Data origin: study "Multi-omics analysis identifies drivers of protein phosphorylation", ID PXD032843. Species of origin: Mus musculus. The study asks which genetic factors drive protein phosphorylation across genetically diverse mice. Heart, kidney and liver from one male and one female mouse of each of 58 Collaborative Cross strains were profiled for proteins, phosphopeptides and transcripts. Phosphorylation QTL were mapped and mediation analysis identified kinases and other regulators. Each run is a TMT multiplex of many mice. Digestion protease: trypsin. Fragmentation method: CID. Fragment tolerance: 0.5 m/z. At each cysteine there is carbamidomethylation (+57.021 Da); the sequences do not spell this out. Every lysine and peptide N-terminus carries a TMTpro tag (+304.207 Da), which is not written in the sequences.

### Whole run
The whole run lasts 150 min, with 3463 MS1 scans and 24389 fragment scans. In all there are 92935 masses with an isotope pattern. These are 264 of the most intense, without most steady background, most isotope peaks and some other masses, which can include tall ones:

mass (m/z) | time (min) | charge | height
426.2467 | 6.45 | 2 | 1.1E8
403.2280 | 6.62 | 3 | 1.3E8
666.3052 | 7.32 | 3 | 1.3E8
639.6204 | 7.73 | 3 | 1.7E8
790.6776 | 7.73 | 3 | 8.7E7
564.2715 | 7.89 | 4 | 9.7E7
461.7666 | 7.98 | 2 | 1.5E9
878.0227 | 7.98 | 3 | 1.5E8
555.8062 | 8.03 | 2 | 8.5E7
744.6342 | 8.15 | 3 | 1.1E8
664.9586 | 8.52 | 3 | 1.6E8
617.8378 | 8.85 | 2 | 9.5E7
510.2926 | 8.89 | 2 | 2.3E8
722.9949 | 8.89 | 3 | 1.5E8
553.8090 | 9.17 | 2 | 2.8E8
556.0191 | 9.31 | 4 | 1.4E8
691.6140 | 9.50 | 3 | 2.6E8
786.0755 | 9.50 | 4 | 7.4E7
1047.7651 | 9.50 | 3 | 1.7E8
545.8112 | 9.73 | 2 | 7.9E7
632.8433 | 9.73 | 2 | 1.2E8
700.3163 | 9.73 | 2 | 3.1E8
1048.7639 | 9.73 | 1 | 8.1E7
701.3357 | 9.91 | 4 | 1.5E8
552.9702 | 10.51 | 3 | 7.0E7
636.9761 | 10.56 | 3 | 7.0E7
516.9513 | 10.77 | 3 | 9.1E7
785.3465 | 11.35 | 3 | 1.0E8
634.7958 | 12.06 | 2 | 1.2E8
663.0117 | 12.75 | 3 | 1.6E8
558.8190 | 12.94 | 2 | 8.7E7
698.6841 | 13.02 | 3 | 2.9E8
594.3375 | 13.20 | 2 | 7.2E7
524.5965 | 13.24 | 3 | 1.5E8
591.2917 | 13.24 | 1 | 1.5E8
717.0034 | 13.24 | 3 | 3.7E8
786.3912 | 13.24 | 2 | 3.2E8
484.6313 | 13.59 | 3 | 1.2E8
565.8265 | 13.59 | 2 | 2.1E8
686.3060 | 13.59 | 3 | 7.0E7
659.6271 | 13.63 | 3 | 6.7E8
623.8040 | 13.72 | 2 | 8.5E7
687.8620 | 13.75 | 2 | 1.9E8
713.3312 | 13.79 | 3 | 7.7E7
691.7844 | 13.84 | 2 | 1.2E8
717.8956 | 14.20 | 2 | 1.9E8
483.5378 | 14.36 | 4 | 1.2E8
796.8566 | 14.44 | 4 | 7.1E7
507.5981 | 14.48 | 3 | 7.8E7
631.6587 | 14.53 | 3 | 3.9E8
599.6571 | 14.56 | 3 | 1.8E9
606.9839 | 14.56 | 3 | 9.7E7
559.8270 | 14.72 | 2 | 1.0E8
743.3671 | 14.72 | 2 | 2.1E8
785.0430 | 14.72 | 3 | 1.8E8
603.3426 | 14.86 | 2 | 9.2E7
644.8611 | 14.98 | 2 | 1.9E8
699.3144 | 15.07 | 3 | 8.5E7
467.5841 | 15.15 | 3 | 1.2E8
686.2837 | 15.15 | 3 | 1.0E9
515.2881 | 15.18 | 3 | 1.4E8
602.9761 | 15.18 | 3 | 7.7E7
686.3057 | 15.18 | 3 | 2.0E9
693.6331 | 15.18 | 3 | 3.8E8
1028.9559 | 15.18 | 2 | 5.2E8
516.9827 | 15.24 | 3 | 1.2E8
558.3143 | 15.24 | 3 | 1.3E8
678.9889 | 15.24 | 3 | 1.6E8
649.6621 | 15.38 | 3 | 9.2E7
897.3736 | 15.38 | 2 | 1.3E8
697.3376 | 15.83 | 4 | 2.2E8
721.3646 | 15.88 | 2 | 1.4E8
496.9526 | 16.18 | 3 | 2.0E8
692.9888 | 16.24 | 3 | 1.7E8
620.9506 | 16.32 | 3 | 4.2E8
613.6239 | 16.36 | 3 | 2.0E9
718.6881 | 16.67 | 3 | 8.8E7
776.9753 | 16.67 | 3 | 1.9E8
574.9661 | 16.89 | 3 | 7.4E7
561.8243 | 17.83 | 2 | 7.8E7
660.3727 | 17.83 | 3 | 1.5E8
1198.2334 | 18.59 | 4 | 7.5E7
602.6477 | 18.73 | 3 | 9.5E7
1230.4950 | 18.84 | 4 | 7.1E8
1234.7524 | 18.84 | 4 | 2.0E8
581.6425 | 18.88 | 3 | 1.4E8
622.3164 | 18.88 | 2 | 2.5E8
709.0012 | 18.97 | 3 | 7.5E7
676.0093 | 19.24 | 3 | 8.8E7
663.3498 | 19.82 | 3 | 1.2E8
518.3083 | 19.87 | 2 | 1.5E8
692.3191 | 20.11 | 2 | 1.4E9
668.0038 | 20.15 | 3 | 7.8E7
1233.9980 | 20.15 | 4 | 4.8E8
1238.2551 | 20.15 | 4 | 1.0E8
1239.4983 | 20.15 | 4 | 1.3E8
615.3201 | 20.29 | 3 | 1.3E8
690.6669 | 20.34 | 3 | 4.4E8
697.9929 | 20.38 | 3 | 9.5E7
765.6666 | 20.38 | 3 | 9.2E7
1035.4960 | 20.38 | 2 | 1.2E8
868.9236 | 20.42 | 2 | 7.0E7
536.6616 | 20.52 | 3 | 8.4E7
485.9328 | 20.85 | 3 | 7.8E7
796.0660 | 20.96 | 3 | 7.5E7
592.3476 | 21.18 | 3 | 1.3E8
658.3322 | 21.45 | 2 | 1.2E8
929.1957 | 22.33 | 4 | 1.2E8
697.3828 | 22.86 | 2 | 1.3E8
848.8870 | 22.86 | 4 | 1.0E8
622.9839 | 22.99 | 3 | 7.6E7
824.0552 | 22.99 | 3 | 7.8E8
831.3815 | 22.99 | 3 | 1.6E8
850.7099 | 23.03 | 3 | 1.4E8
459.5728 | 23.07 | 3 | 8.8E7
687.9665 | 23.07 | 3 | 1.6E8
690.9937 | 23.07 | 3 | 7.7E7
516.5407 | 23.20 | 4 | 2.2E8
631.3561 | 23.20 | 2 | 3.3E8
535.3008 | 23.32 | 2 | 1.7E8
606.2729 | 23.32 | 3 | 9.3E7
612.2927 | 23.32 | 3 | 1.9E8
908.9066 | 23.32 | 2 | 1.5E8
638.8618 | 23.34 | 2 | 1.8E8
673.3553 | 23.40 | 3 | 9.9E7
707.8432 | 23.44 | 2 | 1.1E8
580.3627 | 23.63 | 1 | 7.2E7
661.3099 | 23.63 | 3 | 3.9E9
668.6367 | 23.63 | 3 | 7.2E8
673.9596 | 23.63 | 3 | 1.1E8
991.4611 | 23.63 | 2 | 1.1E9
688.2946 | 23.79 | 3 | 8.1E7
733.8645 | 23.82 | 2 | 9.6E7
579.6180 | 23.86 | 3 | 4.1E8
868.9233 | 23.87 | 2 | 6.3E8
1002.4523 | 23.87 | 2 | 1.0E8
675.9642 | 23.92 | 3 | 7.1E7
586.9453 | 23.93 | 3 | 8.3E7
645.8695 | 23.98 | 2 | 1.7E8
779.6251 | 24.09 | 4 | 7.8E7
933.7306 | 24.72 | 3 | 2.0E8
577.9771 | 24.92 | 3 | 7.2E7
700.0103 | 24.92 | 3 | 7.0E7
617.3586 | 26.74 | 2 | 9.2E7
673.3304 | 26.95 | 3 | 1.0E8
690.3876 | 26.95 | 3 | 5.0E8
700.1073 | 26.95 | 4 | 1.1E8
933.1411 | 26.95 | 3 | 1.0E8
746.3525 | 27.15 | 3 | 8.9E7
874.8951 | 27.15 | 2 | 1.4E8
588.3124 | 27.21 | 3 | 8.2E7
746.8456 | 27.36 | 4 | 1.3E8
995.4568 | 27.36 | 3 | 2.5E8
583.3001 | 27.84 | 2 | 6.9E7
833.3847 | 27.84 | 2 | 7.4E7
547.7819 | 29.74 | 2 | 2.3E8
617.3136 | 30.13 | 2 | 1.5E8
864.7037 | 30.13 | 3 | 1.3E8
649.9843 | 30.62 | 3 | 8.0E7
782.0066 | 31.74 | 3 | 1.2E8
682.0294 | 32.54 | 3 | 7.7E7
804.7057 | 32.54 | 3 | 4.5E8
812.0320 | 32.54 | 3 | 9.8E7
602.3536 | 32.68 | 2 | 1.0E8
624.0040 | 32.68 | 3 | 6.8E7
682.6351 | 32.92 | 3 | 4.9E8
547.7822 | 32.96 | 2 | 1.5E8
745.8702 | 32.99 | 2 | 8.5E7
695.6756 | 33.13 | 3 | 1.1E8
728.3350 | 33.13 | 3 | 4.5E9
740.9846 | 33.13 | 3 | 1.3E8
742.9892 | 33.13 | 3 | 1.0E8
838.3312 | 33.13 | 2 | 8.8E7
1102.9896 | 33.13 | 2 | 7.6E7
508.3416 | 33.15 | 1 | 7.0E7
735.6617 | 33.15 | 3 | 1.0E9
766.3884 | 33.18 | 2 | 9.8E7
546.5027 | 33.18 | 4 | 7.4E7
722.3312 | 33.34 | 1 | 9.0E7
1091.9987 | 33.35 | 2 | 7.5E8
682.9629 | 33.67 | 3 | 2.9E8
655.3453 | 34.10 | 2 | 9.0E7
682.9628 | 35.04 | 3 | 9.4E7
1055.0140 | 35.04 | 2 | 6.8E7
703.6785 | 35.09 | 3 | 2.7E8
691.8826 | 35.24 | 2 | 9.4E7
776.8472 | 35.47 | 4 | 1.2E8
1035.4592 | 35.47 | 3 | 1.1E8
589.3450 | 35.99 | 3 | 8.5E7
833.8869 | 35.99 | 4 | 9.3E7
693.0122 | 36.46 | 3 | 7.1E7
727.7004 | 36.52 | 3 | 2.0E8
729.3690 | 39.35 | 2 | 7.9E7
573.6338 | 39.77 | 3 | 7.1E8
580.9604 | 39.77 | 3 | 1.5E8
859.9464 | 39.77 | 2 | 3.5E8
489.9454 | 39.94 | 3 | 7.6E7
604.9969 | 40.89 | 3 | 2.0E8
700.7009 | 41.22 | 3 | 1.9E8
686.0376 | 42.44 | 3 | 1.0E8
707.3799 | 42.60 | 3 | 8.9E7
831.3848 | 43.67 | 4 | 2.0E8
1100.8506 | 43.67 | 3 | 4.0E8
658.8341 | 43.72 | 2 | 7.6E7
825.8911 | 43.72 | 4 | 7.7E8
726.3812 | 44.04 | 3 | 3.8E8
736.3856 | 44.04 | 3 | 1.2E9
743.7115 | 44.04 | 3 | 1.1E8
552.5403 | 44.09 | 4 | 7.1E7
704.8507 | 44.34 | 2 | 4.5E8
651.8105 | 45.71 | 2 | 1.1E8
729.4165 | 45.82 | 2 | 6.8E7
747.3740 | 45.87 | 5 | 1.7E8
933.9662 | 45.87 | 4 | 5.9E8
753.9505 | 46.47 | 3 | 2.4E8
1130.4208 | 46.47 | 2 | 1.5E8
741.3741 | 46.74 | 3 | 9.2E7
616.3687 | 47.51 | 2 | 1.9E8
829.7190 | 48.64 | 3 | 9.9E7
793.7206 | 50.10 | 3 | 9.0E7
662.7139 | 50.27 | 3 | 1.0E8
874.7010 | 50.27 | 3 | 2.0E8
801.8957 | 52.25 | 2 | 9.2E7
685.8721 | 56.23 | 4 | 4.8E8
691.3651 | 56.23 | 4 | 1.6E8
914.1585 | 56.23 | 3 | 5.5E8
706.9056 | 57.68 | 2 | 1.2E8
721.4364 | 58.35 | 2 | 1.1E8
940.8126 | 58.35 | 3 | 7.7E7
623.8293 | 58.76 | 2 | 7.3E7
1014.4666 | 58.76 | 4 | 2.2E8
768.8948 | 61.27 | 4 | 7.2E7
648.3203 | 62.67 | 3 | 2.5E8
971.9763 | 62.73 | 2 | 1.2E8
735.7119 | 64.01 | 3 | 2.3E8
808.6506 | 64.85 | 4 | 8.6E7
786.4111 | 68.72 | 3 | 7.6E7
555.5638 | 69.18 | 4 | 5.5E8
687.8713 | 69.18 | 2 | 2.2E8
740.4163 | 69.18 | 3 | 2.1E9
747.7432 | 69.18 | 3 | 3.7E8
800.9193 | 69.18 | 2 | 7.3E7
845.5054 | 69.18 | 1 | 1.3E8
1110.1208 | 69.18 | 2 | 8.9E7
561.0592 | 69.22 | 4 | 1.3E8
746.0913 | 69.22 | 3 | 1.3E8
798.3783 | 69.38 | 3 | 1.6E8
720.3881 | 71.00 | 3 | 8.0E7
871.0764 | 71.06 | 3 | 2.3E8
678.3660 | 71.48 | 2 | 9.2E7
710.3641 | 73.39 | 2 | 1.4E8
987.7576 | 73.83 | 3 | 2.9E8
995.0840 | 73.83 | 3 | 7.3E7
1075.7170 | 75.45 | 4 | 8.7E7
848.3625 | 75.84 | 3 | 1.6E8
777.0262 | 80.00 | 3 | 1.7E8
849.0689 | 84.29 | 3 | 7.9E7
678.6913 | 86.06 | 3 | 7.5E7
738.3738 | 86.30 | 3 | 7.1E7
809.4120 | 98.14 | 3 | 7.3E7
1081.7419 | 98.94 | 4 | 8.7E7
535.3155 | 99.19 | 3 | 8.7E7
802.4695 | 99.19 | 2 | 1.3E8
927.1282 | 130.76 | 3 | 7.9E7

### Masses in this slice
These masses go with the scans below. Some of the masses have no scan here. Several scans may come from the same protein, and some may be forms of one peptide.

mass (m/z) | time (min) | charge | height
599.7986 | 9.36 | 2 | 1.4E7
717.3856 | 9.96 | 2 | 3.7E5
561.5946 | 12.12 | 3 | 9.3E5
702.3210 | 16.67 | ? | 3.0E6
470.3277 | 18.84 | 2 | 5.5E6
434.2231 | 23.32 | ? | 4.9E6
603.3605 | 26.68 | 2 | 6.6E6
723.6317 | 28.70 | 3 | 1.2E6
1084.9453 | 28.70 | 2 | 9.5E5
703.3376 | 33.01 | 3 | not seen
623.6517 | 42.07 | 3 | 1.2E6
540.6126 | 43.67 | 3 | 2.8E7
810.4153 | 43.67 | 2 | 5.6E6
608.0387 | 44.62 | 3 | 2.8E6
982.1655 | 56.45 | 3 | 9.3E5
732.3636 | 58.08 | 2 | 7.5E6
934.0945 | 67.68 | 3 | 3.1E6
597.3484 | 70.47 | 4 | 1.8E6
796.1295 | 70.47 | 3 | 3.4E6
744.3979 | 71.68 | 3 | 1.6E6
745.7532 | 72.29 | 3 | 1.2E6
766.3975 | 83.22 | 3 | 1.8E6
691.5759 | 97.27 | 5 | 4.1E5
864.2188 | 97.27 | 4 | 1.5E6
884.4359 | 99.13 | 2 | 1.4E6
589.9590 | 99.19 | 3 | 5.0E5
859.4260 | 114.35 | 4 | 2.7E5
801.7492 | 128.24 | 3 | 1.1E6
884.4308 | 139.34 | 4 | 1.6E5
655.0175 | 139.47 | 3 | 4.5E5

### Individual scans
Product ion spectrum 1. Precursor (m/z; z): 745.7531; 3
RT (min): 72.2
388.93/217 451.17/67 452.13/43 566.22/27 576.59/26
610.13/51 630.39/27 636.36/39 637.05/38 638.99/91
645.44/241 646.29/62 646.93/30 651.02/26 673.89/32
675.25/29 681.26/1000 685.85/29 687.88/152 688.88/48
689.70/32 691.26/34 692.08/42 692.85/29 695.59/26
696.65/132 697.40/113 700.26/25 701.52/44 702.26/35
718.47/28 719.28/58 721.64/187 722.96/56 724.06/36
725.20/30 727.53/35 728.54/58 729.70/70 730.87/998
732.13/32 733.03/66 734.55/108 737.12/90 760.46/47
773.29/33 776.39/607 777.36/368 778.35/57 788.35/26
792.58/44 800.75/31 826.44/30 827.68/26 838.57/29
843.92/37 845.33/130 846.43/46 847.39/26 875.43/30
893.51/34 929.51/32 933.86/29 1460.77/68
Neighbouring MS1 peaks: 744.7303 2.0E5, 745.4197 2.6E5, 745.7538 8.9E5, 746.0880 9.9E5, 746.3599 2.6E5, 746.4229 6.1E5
Likeliest peptide: LIASVADDEAAVPNNK, probability 70% / anything else, probability 30%
From: L-lactate dehydrogenase B chain (Ldhb, P16125), if the peptide is right
Fragment matches:
y4^2: 388.93
y1: 451.17
b10^2: 645.44
b11^2: 681.26
b12-18^2: 721.64
b12^2: 730.87
y4: 776.39
y4 isotope: 777.36
y5: 875.43
y6-17: 929.51

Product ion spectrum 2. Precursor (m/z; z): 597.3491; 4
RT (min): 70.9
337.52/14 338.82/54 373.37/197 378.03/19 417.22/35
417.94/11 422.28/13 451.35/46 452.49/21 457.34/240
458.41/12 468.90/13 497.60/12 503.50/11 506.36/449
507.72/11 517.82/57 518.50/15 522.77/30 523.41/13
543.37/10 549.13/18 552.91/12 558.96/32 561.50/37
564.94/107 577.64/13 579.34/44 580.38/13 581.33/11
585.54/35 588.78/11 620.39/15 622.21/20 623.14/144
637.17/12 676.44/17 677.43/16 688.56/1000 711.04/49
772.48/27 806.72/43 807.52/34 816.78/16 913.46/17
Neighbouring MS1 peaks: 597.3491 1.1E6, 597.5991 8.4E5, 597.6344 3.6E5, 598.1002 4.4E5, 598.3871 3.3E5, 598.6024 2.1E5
Likeliest peptide: SKPIPIMPAS(ph)PQK, probability 99%
From: Dynamin-1-like protein (Dnm1l, Q8K1M6)
Fragment matches:
y3^2: 338.82
y4-98^2: 373.37
y1: 451.35
y6-98^2: 457.34
y6^2: 506.36
b4^2: 517.82
y7-98^2: 522.77
y2-18: 561.50
b6^2: 623.14
b7^2: 688.56
b9^2: 772.48

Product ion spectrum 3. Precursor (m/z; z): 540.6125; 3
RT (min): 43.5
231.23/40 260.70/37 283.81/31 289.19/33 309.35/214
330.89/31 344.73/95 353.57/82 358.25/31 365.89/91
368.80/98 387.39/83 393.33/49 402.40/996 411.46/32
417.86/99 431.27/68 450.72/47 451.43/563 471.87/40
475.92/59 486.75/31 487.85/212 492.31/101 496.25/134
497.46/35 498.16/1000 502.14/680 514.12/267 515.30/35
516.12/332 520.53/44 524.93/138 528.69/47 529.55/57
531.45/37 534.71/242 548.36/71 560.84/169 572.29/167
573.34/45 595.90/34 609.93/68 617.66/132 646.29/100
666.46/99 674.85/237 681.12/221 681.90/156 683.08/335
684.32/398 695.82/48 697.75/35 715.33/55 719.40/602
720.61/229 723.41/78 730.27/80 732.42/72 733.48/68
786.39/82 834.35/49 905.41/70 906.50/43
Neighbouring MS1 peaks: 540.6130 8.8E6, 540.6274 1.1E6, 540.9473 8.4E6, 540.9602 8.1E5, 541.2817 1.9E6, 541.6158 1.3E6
Likeliest peptide: RSS(ph)ADFGLLNR, probability 75% / RS(ph)SADFGLLNR, probability 20%
From: Exocyst complex component 3-like 2 (Exoc3l2, D3YUP5)
Fragment matches under the best match:
y2: 289.19
b3-98^2: 309.35
b4-98^2: 344.73
y3 or b5-98^2: 402.40
y7^2: 417.86
b5^2: 451.43
b6-98^2: 475.92
y9-98^2: 487.85
b6^2: 524.93
precursor-18^3: 534.71
b2: 548.36
b8-98^2: 560.84
y5: 572.29
y5 isotope: 573.34
b8^2: 609.93
b9-98^2: 617.66
b9^2: 666.46
b10-98^2: 674.85
b3: 715.33
y6: 719.40
b10^2: 723.41
b4: 786.39
y7: 834.35
y8: 905.41
y8 isotope: 906.50

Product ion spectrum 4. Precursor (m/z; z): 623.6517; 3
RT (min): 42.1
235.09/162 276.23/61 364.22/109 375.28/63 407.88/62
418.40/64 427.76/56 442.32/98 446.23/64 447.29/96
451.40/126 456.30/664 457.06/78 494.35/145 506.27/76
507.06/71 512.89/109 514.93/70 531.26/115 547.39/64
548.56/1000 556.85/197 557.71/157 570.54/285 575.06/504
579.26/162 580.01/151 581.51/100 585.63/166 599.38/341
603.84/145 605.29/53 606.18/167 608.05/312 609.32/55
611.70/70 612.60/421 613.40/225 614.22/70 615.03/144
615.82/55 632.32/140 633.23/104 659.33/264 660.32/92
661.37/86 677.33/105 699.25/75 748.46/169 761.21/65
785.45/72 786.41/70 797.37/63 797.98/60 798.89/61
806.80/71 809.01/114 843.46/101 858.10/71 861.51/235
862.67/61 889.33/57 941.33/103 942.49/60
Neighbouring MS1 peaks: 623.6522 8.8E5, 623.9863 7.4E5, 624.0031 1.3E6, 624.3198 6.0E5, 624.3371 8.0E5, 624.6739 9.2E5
Likeliest peptide: LLQGS(ph)PEQGEAVTR, probability 99%
From: U6 snRNA (guanine-N(2))-methyltransferase THUMPD2 (Thumpd2, Q9CZB3)
Fragment matches:
y2: 276.23
y3: 375.28
b1: 418.40
y4: 446.23
b7-98^2: 506.27
b2: 531.26
y11-98^2: 556.85
b8-98^2: 570.54
y5: 575.06
y11^2: 606.18
y6: 632.32
b3: 659.33
b3 isotope: 660.32
y13-98^2: 677.33
b5-98: 785.45
b12^2: 797.37
b13-98^2: 798.89
y8: 889.33

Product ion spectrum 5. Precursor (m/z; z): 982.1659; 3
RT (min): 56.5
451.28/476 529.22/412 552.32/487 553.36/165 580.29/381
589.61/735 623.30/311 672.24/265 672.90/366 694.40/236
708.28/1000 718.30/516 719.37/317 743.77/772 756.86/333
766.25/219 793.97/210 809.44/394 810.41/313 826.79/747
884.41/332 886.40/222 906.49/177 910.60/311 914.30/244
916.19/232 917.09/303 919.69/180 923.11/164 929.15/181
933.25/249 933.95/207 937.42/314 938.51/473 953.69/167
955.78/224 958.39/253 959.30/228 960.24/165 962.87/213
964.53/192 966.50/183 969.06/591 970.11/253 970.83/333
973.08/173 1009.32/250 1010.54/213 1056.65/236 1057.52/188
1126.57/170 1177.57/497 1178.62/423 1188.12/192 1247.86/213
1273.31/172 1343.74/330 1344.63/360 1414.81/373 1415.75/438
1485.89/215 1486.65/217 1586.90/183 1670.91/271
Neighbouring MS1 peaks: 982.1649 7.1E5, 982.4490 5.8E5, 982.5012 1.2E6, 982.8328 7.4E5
Likeliest peptide: QADVPAAVTDAAATT(ph)PAAEDAATK, probability 95%
From: Neuromodulin (Gap43, P06837)
Fragment matches:
y1: 451.28
y2: 552.32
y2 isotope: 553.36
y3: 623.30
y4: 694.40
b12^2: 708.28
b4: 718.30
b13^2: 743.77
y12^2: 766.25
b14^2: 793.97
y5: 809.44
b15^2: 884.41
b6: 886.40
b17-98^2: 919.69
b16^2: 933.25
y6: 938.51
b8 or y19-18^2: 1056.65
y9: 1177.57
y9 isotope: 1178.62
b22-18^2: 1188.12
b23^2 or y23-18^2: 1247.86
b11: 1343.74
b12: 1414.81
b13: 1485.89
b14: 1586.90

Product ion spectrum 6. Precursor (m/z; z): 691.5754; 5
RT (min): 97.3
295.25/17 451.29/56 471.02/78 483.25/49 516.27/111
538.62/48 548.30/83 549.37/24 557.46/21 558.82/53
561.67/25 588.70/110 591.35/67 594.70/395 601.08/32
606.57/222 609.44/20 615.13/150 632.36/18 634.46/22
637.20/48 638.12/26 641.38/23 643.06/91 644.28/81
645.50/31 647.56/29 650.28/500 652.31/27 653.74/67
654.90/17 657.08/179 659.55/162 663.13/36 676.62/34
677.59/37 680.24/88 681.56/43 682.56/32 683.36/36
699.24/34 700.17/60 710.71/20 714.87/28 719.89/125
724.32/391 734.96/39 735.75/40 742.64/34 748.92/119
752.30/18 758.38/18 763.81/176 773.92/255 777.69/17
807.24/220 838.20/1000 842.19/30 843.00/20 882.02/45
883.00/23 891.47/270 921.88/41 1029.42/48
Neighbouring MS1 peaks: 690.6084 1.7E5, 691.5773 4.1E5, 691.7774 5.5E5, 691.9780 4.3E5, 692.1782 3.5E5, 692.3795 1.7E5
Likeliest peptide: LIRPEYAWIVQPASGAVSDRPGAS(ph)PK, probability 90% / LIRPEYAWIVQPASGAVS(ph)DRPGASPK, probability 5%
From: Nuclear pore complex protein Nup160 (Nup160, Q9Z0W3)
Fragment matches under the best match:
y1: 451.29
y2: 548.30
y2 isotope: 549.37
y8-98^2: 557.46
y15^3: 594.70
y9-98^2: 601.08
y8^2: 606.57
y10-98^2 or y9^2: 650.28
a3: 659.55
b9^2: 724.32
y12^2 or y19-18^3: 763.81
b10^2: 773.92
y13^2: 807.24

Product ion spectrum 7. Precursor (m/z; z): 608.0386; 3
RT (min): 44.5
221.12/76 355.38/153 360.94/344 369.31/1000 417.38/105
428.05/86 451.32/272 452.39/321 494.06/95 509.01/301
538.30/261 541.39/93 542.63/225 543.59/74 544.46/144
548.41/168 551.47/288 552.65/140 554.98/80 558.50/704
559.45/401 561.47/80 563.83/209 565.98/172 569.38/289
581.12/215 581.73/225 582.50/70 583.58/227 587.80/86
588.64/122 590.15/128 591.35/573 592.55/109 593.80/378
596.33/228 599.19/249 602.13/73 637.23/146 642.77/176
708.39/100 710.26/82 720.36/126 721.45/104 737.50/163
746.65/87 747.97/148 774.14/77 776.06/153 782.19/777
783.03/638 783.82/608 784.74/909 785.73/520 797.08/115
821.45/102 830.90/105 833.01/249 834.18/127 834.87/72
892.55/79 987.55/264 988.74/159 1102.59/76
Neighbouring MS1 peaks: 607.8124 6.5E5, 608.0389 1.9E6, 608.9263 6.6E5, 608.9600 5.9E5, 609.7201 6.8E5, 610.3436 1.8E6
Likeliest peptide: KPS(ph)LVASK, probability 99%
From: cAMP-regulated phosphoprotein 19 (Arpp19, P56212)
Fragment matches:
b1^2: 369.31
y1: 451.32
b3-98^2: 452.39
b4-98^2: 509.01
y2: 538.30
b6-98^2: 593.80
precursor-18^3: 602.13
b6^2: 642.77
y4: 708.39
b1: 737.50
y5: 821.45
b2: 834.87
y7-98: 987.55
y7-98 isotope: 988.74

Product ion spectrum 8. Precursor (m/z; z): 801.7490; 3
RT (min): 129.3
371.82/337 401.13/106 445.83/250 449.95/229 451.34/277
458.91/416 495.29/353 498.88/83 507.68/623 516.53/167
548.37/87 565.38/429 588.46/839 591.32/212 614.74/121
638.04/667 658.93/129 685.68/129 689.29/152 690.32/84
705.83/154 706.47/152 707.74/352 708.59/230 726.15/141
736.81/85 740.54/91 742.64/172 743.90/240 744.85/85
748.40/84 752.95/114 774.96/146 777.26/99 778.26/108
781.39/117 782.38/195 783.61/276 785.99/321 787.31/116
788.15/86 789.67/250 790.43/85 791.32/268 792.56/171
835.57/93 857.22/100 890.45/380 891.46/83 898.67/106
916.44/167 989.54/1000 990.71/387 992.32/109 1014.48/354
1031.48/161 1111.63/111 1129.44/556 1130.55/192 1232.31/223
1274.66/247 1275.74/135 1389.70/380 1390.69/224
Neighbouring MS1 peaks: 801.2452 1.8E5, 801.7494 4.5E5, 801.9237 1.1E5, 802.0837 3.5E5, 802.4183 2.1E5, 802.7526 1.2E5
Likeliest peptide: EEDLVVWVDPLDGT(ph)K, probability 99%
From: 3'(2'),5'-bisphosphate nucleotidase 1 (Bpnt1, Q9Z0S1)
Fragment matches:
y1: 451.34
y6-98^2: 458.91
b6^2: 495.29
y6^2: 507.68
y7^2: 565.38
b7^2: 588.46
y3-98: 591.32
y8^2: 614.74
b8^2: 638.04
y9-98^2: 658.93
y3: 689.29
y3 isotope: 690.32
y4-98: 706.47
y9^2: 707.74
b10^2: 743.90
y10-18^2: 748.40
y4-17: 787.31
b4: 791.32
b5: 890.45
b5 isotope: 891.46
y6-98: 916.44
b6: 989.54
b6 isotope: 990.71
y6: 1014.48
y7: 1129.44
y7 isotope: 1130.55
b8: 1274.66
b8 isotope: 1275.74
b9: 1389.70
b9 isotope: 1390.69

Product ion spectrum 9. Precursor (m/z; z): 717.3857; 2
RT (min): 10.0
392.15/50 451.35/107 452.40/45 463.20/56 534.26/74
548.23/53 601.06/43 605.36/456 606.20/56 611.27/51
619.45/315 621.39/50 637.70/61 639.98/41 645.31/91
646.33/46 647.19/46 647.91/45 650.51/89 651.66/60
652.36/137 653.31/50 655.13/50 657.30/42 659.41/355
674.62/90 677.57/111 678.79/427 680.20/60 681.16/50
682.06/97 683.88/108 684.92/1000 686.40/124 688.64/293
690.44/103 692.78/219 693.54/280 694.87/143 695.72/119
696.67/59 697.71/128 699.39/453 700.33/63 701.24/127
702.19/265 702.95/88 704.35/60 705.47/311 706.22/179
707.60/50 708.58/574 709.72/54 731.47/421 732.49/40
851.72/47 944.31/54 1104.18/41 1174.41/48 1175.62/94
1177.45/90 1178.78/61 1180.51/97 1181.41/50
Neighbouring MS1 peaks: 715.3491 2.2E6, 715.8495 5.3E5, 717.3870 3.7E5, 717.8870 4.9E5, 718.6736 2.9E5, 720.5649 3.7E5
Likeliest peptide: SAAAGS(ph)PGK, probability 98%
From: Pericentrin (Pcnt, P48725)
Fragment matches:
b1: 392.15
y1: 451.35
y1 isotope: 452.40
b2: 463.20
b3: 534.26
y3 or b4: 605.36
precursor-18^2: 708.58
y5-98 or b6-98: 731.47

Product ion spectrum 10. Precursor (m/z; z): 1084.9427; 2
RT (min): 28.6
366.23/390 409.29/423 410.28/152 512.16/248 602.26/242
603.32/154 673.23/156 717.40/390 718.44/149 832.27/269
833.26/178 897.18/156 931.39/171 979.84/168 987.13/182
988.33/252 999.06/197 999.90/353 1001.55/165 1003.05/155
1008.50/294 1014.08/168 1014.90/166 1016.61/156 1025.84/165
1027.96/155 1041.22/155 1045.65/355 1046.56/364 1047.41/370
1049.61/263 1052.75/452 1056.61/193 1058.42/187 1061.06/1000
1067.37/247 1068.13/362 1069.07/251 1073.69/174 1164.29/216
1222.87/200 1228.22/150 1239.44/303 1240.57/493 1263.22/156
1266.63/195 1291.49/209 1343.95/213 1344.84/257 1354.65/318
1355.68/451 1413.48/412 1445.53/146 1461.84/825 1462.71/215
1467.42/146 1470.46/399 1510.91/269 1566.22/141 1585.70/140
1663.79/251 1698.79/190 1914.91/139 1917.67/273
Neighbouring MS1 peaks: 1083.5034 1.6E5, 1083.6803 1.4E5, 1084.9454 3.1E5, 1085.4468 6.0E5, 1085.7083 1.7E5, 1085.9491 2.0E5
Likeliest peptide: S(ph)IDDDVDENEEDAYR, probability 90%
From: Sorting nexin-29 (Snx29, Q9D3S3)
Fragment matches:
y3: 409.29
y3 isotope: 410.28
b3-98: 602.26
b4-98: 717.40
b4-98 isotope: 718.44
b5-98: 832.27
b5-98 isotope: 833.26
b6-98: 931.39
a6: 1001.55
y8-17: 1008.50
b7-98: 1046.56
y10: 1239.44
y11: 1354.65

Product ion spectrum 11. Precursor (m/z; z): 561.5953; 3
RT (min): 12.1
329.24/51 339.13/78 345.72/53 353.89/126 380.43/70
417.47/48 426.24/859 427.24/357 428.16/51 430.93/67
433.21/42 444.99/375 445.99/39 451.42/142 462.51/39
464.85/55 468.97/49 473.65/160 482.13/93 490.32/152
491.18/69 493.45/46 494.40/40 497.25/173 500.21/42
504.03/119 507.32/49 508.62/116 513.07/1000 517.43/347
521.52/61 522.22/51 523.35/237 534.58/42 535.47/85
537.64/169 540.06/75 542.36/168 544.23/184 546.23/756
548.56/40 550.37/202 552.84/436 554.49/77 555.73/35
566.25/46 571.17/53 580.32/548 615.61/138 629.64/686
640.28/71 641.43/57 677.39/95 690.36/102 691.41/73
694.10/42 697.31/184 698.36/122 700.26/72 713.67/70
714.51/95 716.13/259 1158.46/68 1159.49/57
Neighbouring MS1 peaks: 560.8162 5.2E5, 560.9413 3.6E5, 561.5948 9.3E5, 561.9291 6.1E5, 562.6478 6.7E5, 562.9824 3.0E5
Likeliest peptide: GQAES(ph)EGDVPGPR, probability 99%
From: Cell growth regulator with EF hand domain protein 1 (Cgref1, Q8R1U2)
Fragment matches:
y3: 329.24
y4: 426.24
b6-98^2: 444.99
b7-98^2: 473.65
b2: 490.32
y9^2: 497.25
y5-18: 507.32
y10-98^2 or b7-18^2: 513.07
b7^2: 522.22
b3-17: 544.23
y10-18^2: 552.84
b9^2: 629.64
y6: 640.28
b4: 690.36
y7: 697.31
b8: 1158.46

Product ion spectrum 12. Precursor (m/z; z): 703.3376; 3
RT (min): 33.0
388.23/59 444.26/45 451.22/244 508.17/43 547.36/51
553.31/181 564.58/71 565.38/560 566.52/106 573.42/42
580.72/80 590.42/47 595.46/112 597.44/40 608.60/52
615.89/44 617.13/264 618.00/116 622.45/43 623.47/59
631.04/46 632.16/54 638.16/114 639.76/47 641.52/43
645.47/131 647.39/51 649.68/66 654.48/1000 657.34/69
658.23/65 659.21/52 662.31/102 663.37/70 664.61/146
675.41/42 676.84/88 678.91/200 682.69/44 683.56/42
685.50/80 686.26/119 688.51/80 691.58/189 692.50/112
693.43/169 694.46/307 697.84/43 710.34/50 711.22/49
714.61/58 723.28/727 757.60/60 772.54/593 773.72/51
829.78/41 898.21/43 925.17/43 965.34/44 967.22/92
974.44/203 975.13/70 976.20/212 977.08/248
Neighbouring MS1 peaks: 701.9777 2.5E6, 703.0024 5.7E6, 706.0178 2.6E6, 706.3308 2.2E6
Likeliest peptide: no reliable match

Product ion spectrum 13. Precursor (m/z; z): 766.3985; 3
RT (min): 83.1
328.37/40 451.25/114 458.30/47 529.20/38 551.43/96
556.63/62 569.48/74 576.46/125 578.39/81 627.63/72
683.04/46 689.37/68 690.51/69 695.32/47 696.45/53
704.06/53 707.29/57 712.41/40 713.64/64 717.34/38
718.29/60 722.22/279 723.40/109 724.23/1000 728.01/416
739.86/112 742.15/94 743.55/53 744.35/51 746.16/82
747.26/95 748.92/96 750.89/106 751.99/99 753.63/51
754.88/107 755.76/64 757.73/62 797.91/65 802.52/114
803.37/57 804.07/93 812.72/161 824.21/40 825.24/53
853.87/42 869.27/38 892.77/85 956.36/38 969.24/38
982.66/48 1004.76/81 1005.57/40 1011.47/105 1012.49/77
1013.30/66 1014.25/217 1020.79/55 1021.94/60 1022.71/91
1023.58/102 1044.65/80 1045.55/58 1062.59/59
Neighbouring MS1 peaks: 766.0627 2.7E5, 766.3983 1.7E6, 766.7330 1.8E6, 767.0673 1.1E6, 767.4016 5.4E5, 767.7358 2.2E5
Likeliest peptide: GVDLLLEGVQGESS(ph)PTRR, probability 65% / GVDLLLEGVQGES(ph)SPTRR, probability 15% / GVDLLLEGVQGESSPT(ph)RR, probability 5%
From: Ribosomal protein S6 kinase delta-1 (Rps6kc1, Q8BLK9)
Fragment matches under the best match:
y4: 529.20
b8^2: 551.43
b3: 576.46
y11-98^2: 578.39
b4: 689.37
y5: 696.45
b5: 802.52
b5 isotope: 803.37
y15-98^2: 812.72
b7: 1044.65
b7 isotope: 1045.55

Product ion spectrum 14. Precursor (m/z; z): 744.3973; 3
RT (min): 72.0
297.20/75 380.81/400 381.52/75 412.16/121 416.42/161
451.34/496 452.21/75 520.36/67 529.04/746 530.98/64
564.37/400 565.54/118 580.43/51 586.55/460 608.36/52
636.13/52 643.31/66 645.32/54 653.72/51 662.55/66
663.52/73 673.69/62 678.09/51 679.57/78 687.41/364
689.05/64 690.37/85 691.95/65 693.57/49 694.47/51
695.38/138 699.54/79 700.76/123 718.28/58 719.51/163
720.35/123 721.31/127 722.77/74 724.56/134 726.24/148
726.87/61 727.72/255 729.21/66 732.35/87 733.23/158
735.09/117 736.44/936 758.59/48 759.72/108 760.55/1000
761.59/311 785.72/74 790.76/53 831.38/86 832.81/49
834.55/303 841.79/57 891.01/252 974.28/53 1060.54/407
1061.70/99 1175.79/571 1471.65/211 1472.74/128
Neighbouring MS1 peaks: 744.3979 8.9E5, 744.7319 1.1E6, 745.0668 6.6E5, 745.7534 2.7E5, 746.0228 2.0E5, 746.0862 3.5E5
Likeliest peptide: DSSSS(ph)LVDPQAPVIK, probability 85% / anything else, probability 15%
From: FERM, ARHGEF and pleckstrin domain-containing protein 2 (Farp2, Q91VS8)
Fragment matches:
y4^2: 380.81
y5^2: 416.42
y1: 451.34
y1 isotope: 452.21
y7^2: 529.04
b7^2: 530.98
y2: 564.37
y2 isotope: 565.54
y8^2: 586.55
y9^2: 636.13
y3: 663.52
b11-98^2: 687.41
b10^2: 700.76
y11-98^2: 726.87
b11^2: 736.44
y4: 760.55
y4 isotope: 761.59
b13-98^2: 785.72
b13^2: 834.55
b14^2: 891.01
b7: 1060.54
b7 isotope: 1061.70
b11: 1471.65
b11 isotope: 1472.74

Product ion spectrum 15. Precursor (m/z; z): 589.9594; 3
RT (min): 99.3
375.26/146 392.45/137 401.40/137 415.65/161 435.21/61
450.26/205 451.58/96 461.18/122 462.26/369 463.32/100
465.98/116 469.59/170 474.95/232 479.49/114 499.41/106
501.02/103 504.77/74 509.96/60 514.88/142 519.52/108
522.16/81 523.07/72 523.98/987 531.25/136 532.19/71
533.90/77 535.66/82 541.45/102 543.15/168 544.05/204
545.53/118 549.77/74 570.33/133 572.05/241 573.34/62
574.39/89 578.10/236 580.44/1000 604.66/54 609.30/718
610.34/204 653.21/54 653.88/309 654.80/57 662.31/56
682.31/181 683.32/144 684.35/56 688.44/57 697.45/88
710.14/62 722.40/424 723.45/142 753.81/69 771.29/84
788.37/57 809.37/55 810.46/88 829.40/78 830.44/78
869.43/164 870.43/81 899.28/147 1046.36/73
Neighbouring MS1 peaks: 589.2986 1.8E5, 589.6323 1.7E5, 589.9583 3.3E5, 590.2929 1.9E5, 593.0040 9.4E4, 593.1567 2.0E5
Likeliest peptide: SS(ph)PDQFLFSSLR, probability 90% / S(ph)SPDQFLFSSLR, probability 10%
From: Ribosomal protein S6 kinase delta-1 (Rps6kc1, Q8BLK9)
Fragment matches under the best match:
y3: 375.26
y7^2: 435.21
b2-98: 461.18
y4: 462.26
y4 isotope: 463.32
b6-98^2: 474.95
y8^2: 499.41
b6-18^2: 514.88
b6^2: 523.98
a2 or b7-98^2: 531.25
b7^2: 580.44
y5: 609.30
y5 isotope: 610.34
b8^2: 653.88
b9-18^2: 688.44
b9^2: 697.45
y6: 722.40
y6 isotope: 723.45
b4: 771.29
b11-18^2: 788.37
y7: 869.43
y7 isotope: 870.43
b5: 899.28
b6: 1046.36

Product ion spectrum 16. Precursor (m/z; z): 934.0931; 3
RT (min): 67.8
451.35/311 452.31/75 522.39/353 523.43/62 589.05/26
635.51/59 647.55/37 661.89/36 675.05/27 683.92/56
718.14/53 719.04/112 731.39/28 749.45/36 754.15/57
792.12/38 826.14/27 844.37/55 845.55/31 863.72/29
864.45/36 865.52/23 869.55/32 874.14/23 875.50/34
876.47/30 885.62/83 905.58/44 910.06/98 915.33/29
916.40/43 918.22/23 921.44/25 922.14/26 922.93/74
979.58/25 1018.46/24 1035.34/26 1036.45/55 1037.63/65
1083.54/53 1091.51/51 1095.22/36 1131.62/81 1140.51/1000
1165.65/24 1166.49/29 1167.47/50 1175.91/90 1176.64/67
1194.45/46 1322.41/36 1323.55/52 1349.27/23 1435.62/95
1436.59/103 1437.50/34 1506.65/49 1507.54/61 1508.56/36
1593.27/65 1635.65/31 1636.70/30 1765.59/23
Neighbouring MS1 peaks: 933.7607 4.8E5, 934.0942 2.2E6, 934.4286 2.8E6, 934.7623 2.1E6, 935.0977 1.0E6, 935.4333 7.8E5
Likeliest peptide: FDDS(ph)DTEQIAEEGDDNLAK, probability 65% / FDDSDT(ph)EQIAEEGDDNLAK, probability 30%
From: a variant or close relative of 1-phosphatidylinositol 3-phosphate 5-kinase (Pikfyve, Q9Z1T6)
Fragment matches under the best match:
y1: 451.35
y2: 522.39
y2 isotope: 523.43
y3: 635.51
y4: 749.45
y5: 864.45
y5 isotope: 865.52
y14-18^2: 910.06
y6: 979.58
b16^2: 1083.54
y8: 1165.65
b18^2: 1175.91
b7: 1194.45
b8: 1322.41
b9: 1435.62
b9 isotope: 1436.59
b10: 1506.65
b11: 1635.65
b11 isotope: 1636.70

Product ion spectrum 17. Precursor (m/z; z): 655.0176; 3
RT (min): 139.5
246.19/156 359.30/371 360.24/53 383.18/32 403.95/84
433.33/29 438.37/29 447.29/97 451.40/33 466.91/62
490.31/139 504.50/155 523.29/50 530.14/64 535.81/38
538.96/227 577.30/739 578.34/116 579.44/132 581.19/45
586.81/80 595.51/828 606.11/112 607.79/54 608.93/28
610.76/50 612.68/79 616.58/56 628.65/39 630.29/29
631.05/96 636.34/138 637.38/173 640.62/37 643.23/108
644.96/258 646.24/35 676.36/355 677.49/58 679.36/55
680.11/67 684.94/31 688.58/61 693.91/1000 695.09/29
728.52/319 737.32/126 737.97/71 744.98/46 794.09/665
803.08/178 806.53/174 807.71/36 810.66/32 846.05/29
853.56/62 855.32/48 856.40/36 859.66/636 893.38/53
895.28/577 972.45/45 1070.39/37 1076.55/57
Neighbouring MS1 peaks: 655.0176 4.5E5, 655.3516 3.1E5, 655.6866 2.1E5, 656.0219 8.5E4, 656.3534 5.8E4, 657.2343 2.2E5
Likeliest peptide: FALGLSGGS(ph)LVSMLAR, probability 99%
From: 6-phosphogluconolactonase (Pgls, Q9CQ60)
Fragment matches:
y2: 246.19
y3: 359.30
y3 isotope: 360.24
b5^2: 403.95
b6^2: 447.29
y4: 490.31
b8^2: 504.50
b2: 523.29
y10^2: 535.81
b9-98^2: 538.96
y5: 577.30
y5 isotope: 578.34
y11^2: 579.44
y12-98^2: 586.81
b10-98^2: 595.51
y6: 676.36
y6 isotope: 677.49
b11-18^2: 684.94
b12-98^2: 688.58
b11^2: 693.91
b12-18^2: 728.52
b12^2: 737.32
b13-18^2: 794.09
b13^2: 803.08
b5: 806.53
b5 isotope: 807.71
b14-98^2: 810.66
b15-98^2: 846.05
b14^2: 859.66
b15^2: 895.28
b9-98: 1076.55

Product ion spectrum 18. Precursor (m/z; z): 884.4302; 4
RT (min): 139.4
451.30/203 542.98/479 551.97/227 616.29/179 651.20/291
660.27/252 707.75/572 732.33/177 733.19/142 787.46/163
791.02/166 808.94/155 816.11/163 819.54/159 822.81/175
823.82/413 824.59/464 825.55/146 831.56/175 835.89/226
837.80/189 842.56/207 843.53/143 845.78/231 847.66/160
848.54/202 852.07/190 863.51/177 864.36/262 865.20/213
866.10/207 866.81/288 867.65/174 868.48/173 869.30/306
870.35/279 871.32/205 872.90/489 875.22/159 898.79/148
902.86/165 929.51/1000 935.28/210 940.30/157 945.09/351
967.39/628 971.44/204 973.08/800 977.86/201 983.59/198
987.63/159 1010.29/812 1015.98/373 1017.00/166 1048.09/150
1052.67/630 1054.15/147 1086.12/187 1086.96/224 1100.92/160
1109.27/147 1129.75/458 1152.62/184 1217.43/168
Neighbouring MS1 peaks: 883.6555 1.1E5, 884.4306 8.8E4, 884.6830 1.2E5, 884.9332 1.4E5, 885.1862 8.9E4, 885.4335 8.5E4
Likeliest peptide: ELLVETLESLNTPNEAEAHS(ph)IQLENDEI, probability 80% / ELLVETLESLNT(ph)PNEAEAHSIQLENDEI, probability 5% / anything else, probability 15%
From: Cell growth regulator with EF hand domain protein 1 (Cgref1, Q8R1U2)
Fragment matches under the best match:
y6: 732.33
b14^2: 929.51
y16^2: 945.09
y18^2: 1052.67
y19^2: 1109.27
b18^2: 1129.75
y20^2: 1152.62

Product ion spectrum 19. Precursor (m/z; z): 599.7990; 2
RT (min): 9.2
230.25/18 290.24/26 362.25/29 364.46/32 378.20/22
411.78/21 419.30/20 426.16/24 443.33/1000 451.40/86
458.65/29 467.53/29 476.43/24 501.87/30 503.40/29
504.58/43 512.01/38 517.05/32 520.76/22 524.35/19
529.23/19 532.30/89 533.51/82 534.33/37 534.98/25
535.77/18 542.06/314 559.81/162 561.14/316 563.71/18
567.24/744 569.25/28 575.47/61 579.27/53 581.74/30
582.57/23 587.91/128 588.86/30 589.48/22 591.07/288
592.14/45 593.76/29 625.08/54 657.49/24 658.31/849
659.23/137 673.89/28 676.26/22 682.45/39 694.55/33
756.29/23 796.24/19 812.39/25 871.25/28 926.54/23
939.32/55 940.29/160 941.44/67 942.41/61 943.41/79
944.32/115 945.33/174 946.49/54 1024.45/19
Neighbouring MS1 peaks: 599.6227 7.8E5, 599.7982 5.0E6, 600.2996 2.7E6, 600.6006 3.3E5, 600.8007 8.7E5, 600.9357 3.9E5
Likeliest peptide: GGLGS(ph)PGNR, probability 99%
From: Harmonin (Ush1c, Q9ES64)
Fragment matches:
b1: 362.25
b2: 419.30
y4-17: 426.16
y4: 443.33
b3: 532.30
y6-98: 569.25
b4: 589.48
precursor-18^2: 591.07
b5-98: 658.31
b5-98 isotope: 659.23
y7-98: 682.45
b5: 756.29
b7-98: 812.39
b8-98: 926.54
b8: 1024.45

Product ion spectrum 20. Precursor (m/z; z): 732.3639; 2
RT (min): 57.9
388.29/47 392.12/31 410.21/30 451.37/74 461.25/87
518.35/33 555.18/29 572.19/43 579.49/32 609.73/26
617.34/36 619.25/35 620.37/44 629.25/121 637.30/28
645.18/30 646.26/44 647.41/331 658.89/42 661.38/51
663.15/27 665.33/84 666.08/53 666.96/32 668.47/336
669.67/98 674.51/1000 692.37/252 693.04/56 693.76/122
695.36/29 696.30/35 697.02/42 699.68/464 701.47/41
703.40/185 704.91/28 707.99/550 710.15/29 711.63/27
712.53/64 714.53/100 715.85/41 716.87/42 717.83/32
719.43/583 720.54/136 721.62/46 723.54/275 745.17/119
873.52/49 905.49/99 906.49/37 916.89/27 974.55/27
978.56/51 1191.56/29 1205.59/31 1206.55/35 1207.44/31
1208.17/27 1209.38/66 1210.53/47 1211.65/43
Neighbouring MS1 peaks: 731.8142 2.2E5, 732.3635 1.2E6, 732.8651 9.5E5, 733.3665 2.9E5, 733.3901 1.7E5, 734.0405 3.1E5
Likeliest peptide: SS(ph)ADFGLLNR, probability 90% / S(ph)SADFGLLNR, probability 10%
From: Exocyst complex component 3-like 2 (Exoc3l2, D3YUP5)
Fragment matches under the best match:
b1: 392.12
b2-98: 461.25
b4-98: 647.41
y6: 719.43
y6 isotope: 720.54
precursor-18^2: 723.54
b4: 745.17
y8: 905.49
y8 isotope: 906.49
y9-98: 974.55
b9-98: 1191.56

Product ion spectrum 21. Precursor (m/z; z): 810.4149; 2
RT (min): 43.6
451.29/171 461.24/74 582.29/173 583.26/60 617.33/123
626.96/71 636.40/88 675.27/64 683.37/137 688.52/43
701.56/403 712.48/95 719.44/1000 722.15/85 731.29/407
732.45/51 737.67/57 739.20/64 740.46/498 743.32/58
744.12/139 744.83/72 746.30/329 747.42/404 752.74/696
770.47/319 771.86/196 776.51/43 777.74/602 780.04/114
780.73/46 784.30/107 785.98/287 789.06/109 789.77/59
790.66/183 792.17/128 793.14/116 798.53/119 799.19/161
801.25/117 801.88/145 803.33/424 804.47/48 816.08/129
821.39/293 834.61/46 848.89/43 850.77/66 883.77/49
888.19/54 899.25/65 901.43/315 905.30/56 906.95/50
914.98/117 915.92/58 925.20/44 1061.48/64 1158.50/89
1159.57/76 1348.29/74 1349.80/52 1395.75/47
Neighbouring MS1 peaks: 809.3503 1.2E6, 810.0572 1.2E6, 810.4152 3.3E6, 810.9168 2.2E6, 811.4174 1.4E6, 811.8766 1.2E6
Likeliest peptide: RSS(ph)ADFGLLNR, probability 60% / RS(ph)SADFGLLNR, probability 30%
From: Exocyst complex component 3-like 2 (Exoc3l2, D3YUP5)
Fragment matches under the best match:
b5^2: 451.29
b1: 461.24
b3-98: 617.33
b4-98: 688.52
y6: 719.44
precursor-18^2: 801.25
b5-98: 803.33
b5-98 isotope: 804.47
y7: 834.61
b5: 901.43
y10-98: 1061.48

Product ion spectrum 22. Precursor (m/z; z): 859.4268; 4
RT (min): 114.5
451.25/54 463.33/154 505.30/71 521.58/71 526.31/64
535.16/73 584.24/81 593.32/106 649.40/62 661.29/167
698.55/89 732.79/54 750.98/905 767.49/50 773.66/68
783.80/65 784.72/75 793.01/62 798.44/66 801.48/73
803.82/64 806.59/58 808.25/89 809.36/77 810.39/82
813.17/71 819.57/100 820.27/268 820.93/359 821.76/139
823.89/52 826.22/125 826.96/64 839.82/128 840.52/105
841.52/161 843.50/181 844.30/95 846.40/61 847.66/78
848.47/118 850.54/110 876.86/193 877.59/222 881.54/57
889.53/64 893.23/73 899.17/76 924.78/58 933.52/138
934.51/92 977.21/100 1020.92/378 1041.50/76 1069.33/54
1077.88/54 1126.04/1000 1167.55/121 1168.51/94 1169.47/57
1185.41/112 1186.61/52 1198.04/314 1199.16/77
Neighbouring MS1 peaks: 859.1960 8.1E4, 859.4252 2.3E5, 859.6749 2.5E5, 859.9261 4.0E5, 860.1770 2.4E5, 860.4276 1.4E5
Likeliest peptide: EASS(ph)PGQGSPLSSLLPSASVPESMTVHELR, probability 65% / EAS(ph)SPGQGSPLSSLLPSASVPESMTVHELR, probability 20% / EASSPGQGS(ph)PLSSLLPSASVPESMTVHELR, probability 5%
From: Sorting nexin-29 (Snx29, Q9D3S3)
Fragment matches under the best match:
b2: 505.30
b4-98: 661.29
b11^2: 698.55
y21^3: 750.98
y15^2: 820.27
y16^2: 876.86
y17^2: 933.52
y18^2 or b18-98^2: 977.21
y19^2 or b19-98^2: 1020.92
b7: 1041.50
y21^2: 1126.04
b21^2 or b9-18: 1167.55
b9: 1185.41
y23^2: 1198.04

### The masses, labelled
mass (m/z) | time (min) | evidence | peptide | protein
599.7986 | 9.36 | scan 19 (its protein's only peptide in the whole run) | GGLGS(ph)PGNR | Ush1c (rests on one peptide)
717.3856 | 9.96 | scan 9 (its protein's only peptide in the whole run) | SAAAGS(ph)PGK | Pcnt (rests on one peptide)
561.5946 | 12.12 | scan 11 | GQAES(ph)EGDVPGPR | Cgref1
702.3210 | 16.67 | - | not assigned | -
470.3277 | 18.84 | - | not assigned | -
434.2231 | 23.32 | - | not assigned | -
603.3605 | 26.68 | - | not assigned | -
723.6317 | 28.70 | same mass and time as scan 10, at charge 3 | S(ph)IDDDVDENEEDAYR | Snx29
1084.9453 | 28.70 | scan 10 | S(ph)IDDDVDENEEDAYR | Snx29
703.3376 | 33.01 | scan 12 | not assigned | -
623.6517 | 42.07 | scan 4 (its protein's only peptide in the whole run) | LLQGS(ph)PEQGEAVTR | Thumpd2 (rests on one peptide)
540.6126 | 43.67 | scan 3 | RSS(ph)ADFGLLNR (site uncertain) | Exoc3l2
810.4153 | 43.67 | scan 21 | RSS(ph)ADFGLLNR (site uncertain) | Exoc3l2
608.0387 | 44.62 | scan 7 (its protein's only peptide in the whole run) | KPS(ph)LVASK | Arpp19 (rests on one peptide)
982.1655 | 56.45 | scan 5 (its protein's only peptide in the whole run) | QADVPAAVTDAAATT(ph)PAAEDAATK | Gap43 (rests on one peptide)
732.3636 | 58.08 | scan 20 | SS(ph)ADFGLLNR (site uncertain) | Exoc3l2
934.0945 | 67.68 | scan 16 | FDDS(ph)DTEQIAEEGDDNLAK (site uncertain) | a variant or close relative of Pikfyve
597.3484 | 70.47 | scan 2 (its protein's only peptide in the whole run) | SKPIPIMPAS(ph)PQK | Dnm1l (rests on one peptide)
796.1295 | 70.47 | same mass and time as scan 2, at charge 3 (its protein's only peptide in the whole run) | SKPIPIMPAS(ph)PQK | Dnm1l (rests on one peptide)
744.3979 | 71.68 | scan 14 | DSSSS(ph)LVDPQAPVIK | Farp2
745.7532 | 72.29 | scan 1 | LIASVADDEAAVPNNK (uncertain) | Ldhb, if the peptide is right
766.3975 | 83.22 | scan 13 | GVDLLLEGVQGESS(ph)PTRR (site uncertain) | Rps6kc1
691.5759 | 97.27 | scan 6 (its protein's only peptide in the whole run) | LIRPEYAWIVQPASGAVSDRPGAS(ph)PK (site uncertain) | Nup160 (rests on one peptide)
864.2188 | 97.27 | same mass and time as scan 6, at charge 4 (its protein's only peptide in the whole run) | LIRPEYAWIVQPASGAVSDRPGAS(ph)PK (site uncertain) | Nup160 (rests on one peptide)
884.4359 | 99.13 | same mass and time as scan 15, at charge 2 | SS(ph)PDQFLFSSLR (site uncertain) | Rps6kc1
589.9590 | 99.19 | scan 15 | SS(ph)PDQFLFSSLR (site uncertain) | Rps6kc1
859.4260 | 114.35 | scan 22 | EASS(ph)PGQGSPLSSLLPSASVPESMTVHELR (site uncertain) | Snx29
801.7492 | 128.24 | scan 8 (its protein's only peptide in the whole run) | EEDLVVWVDPLDGT(ph)K | Bpnt1 (rests on one peptide)
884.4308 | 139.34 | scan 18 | ELLVETLESLNTPNEAEAHS(ph)IQLENDEI (site uncertain) | Cgref1
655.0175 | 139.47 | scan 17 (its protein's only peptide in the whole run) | FALGLSGGS(ph)LVSMLAR | Pgls (rests on one peptide)

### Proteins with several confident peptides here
- Scans 3, 20 and 21: 2 peptides of Exocyst complex component 3-like 2 (Exoc3l2, D3YUP5). These scans cover residues 98-108 of its 789 residues.
- Scans 10 and 22: 2 peptides of Sorting nexin-29 (Snx29, Q9D3S3). These scans cover residues 344-358 and 444-473 of its 818 residues.
- Scans 11 and 18: 2 peptides of Cell growth regulator with EF hand domain protein 1 (Cgref1, Q8R1U2). These scans cover residues 224-236 and 254-281 of its 281 residues.
- Scans 13 and 15: 2 peptides of Ribosomal protein S6 kinase delta-1 (Rps6kc1, Q8BLK9). These scans cover residues 268-285 and 778-789 of its 1056 residues.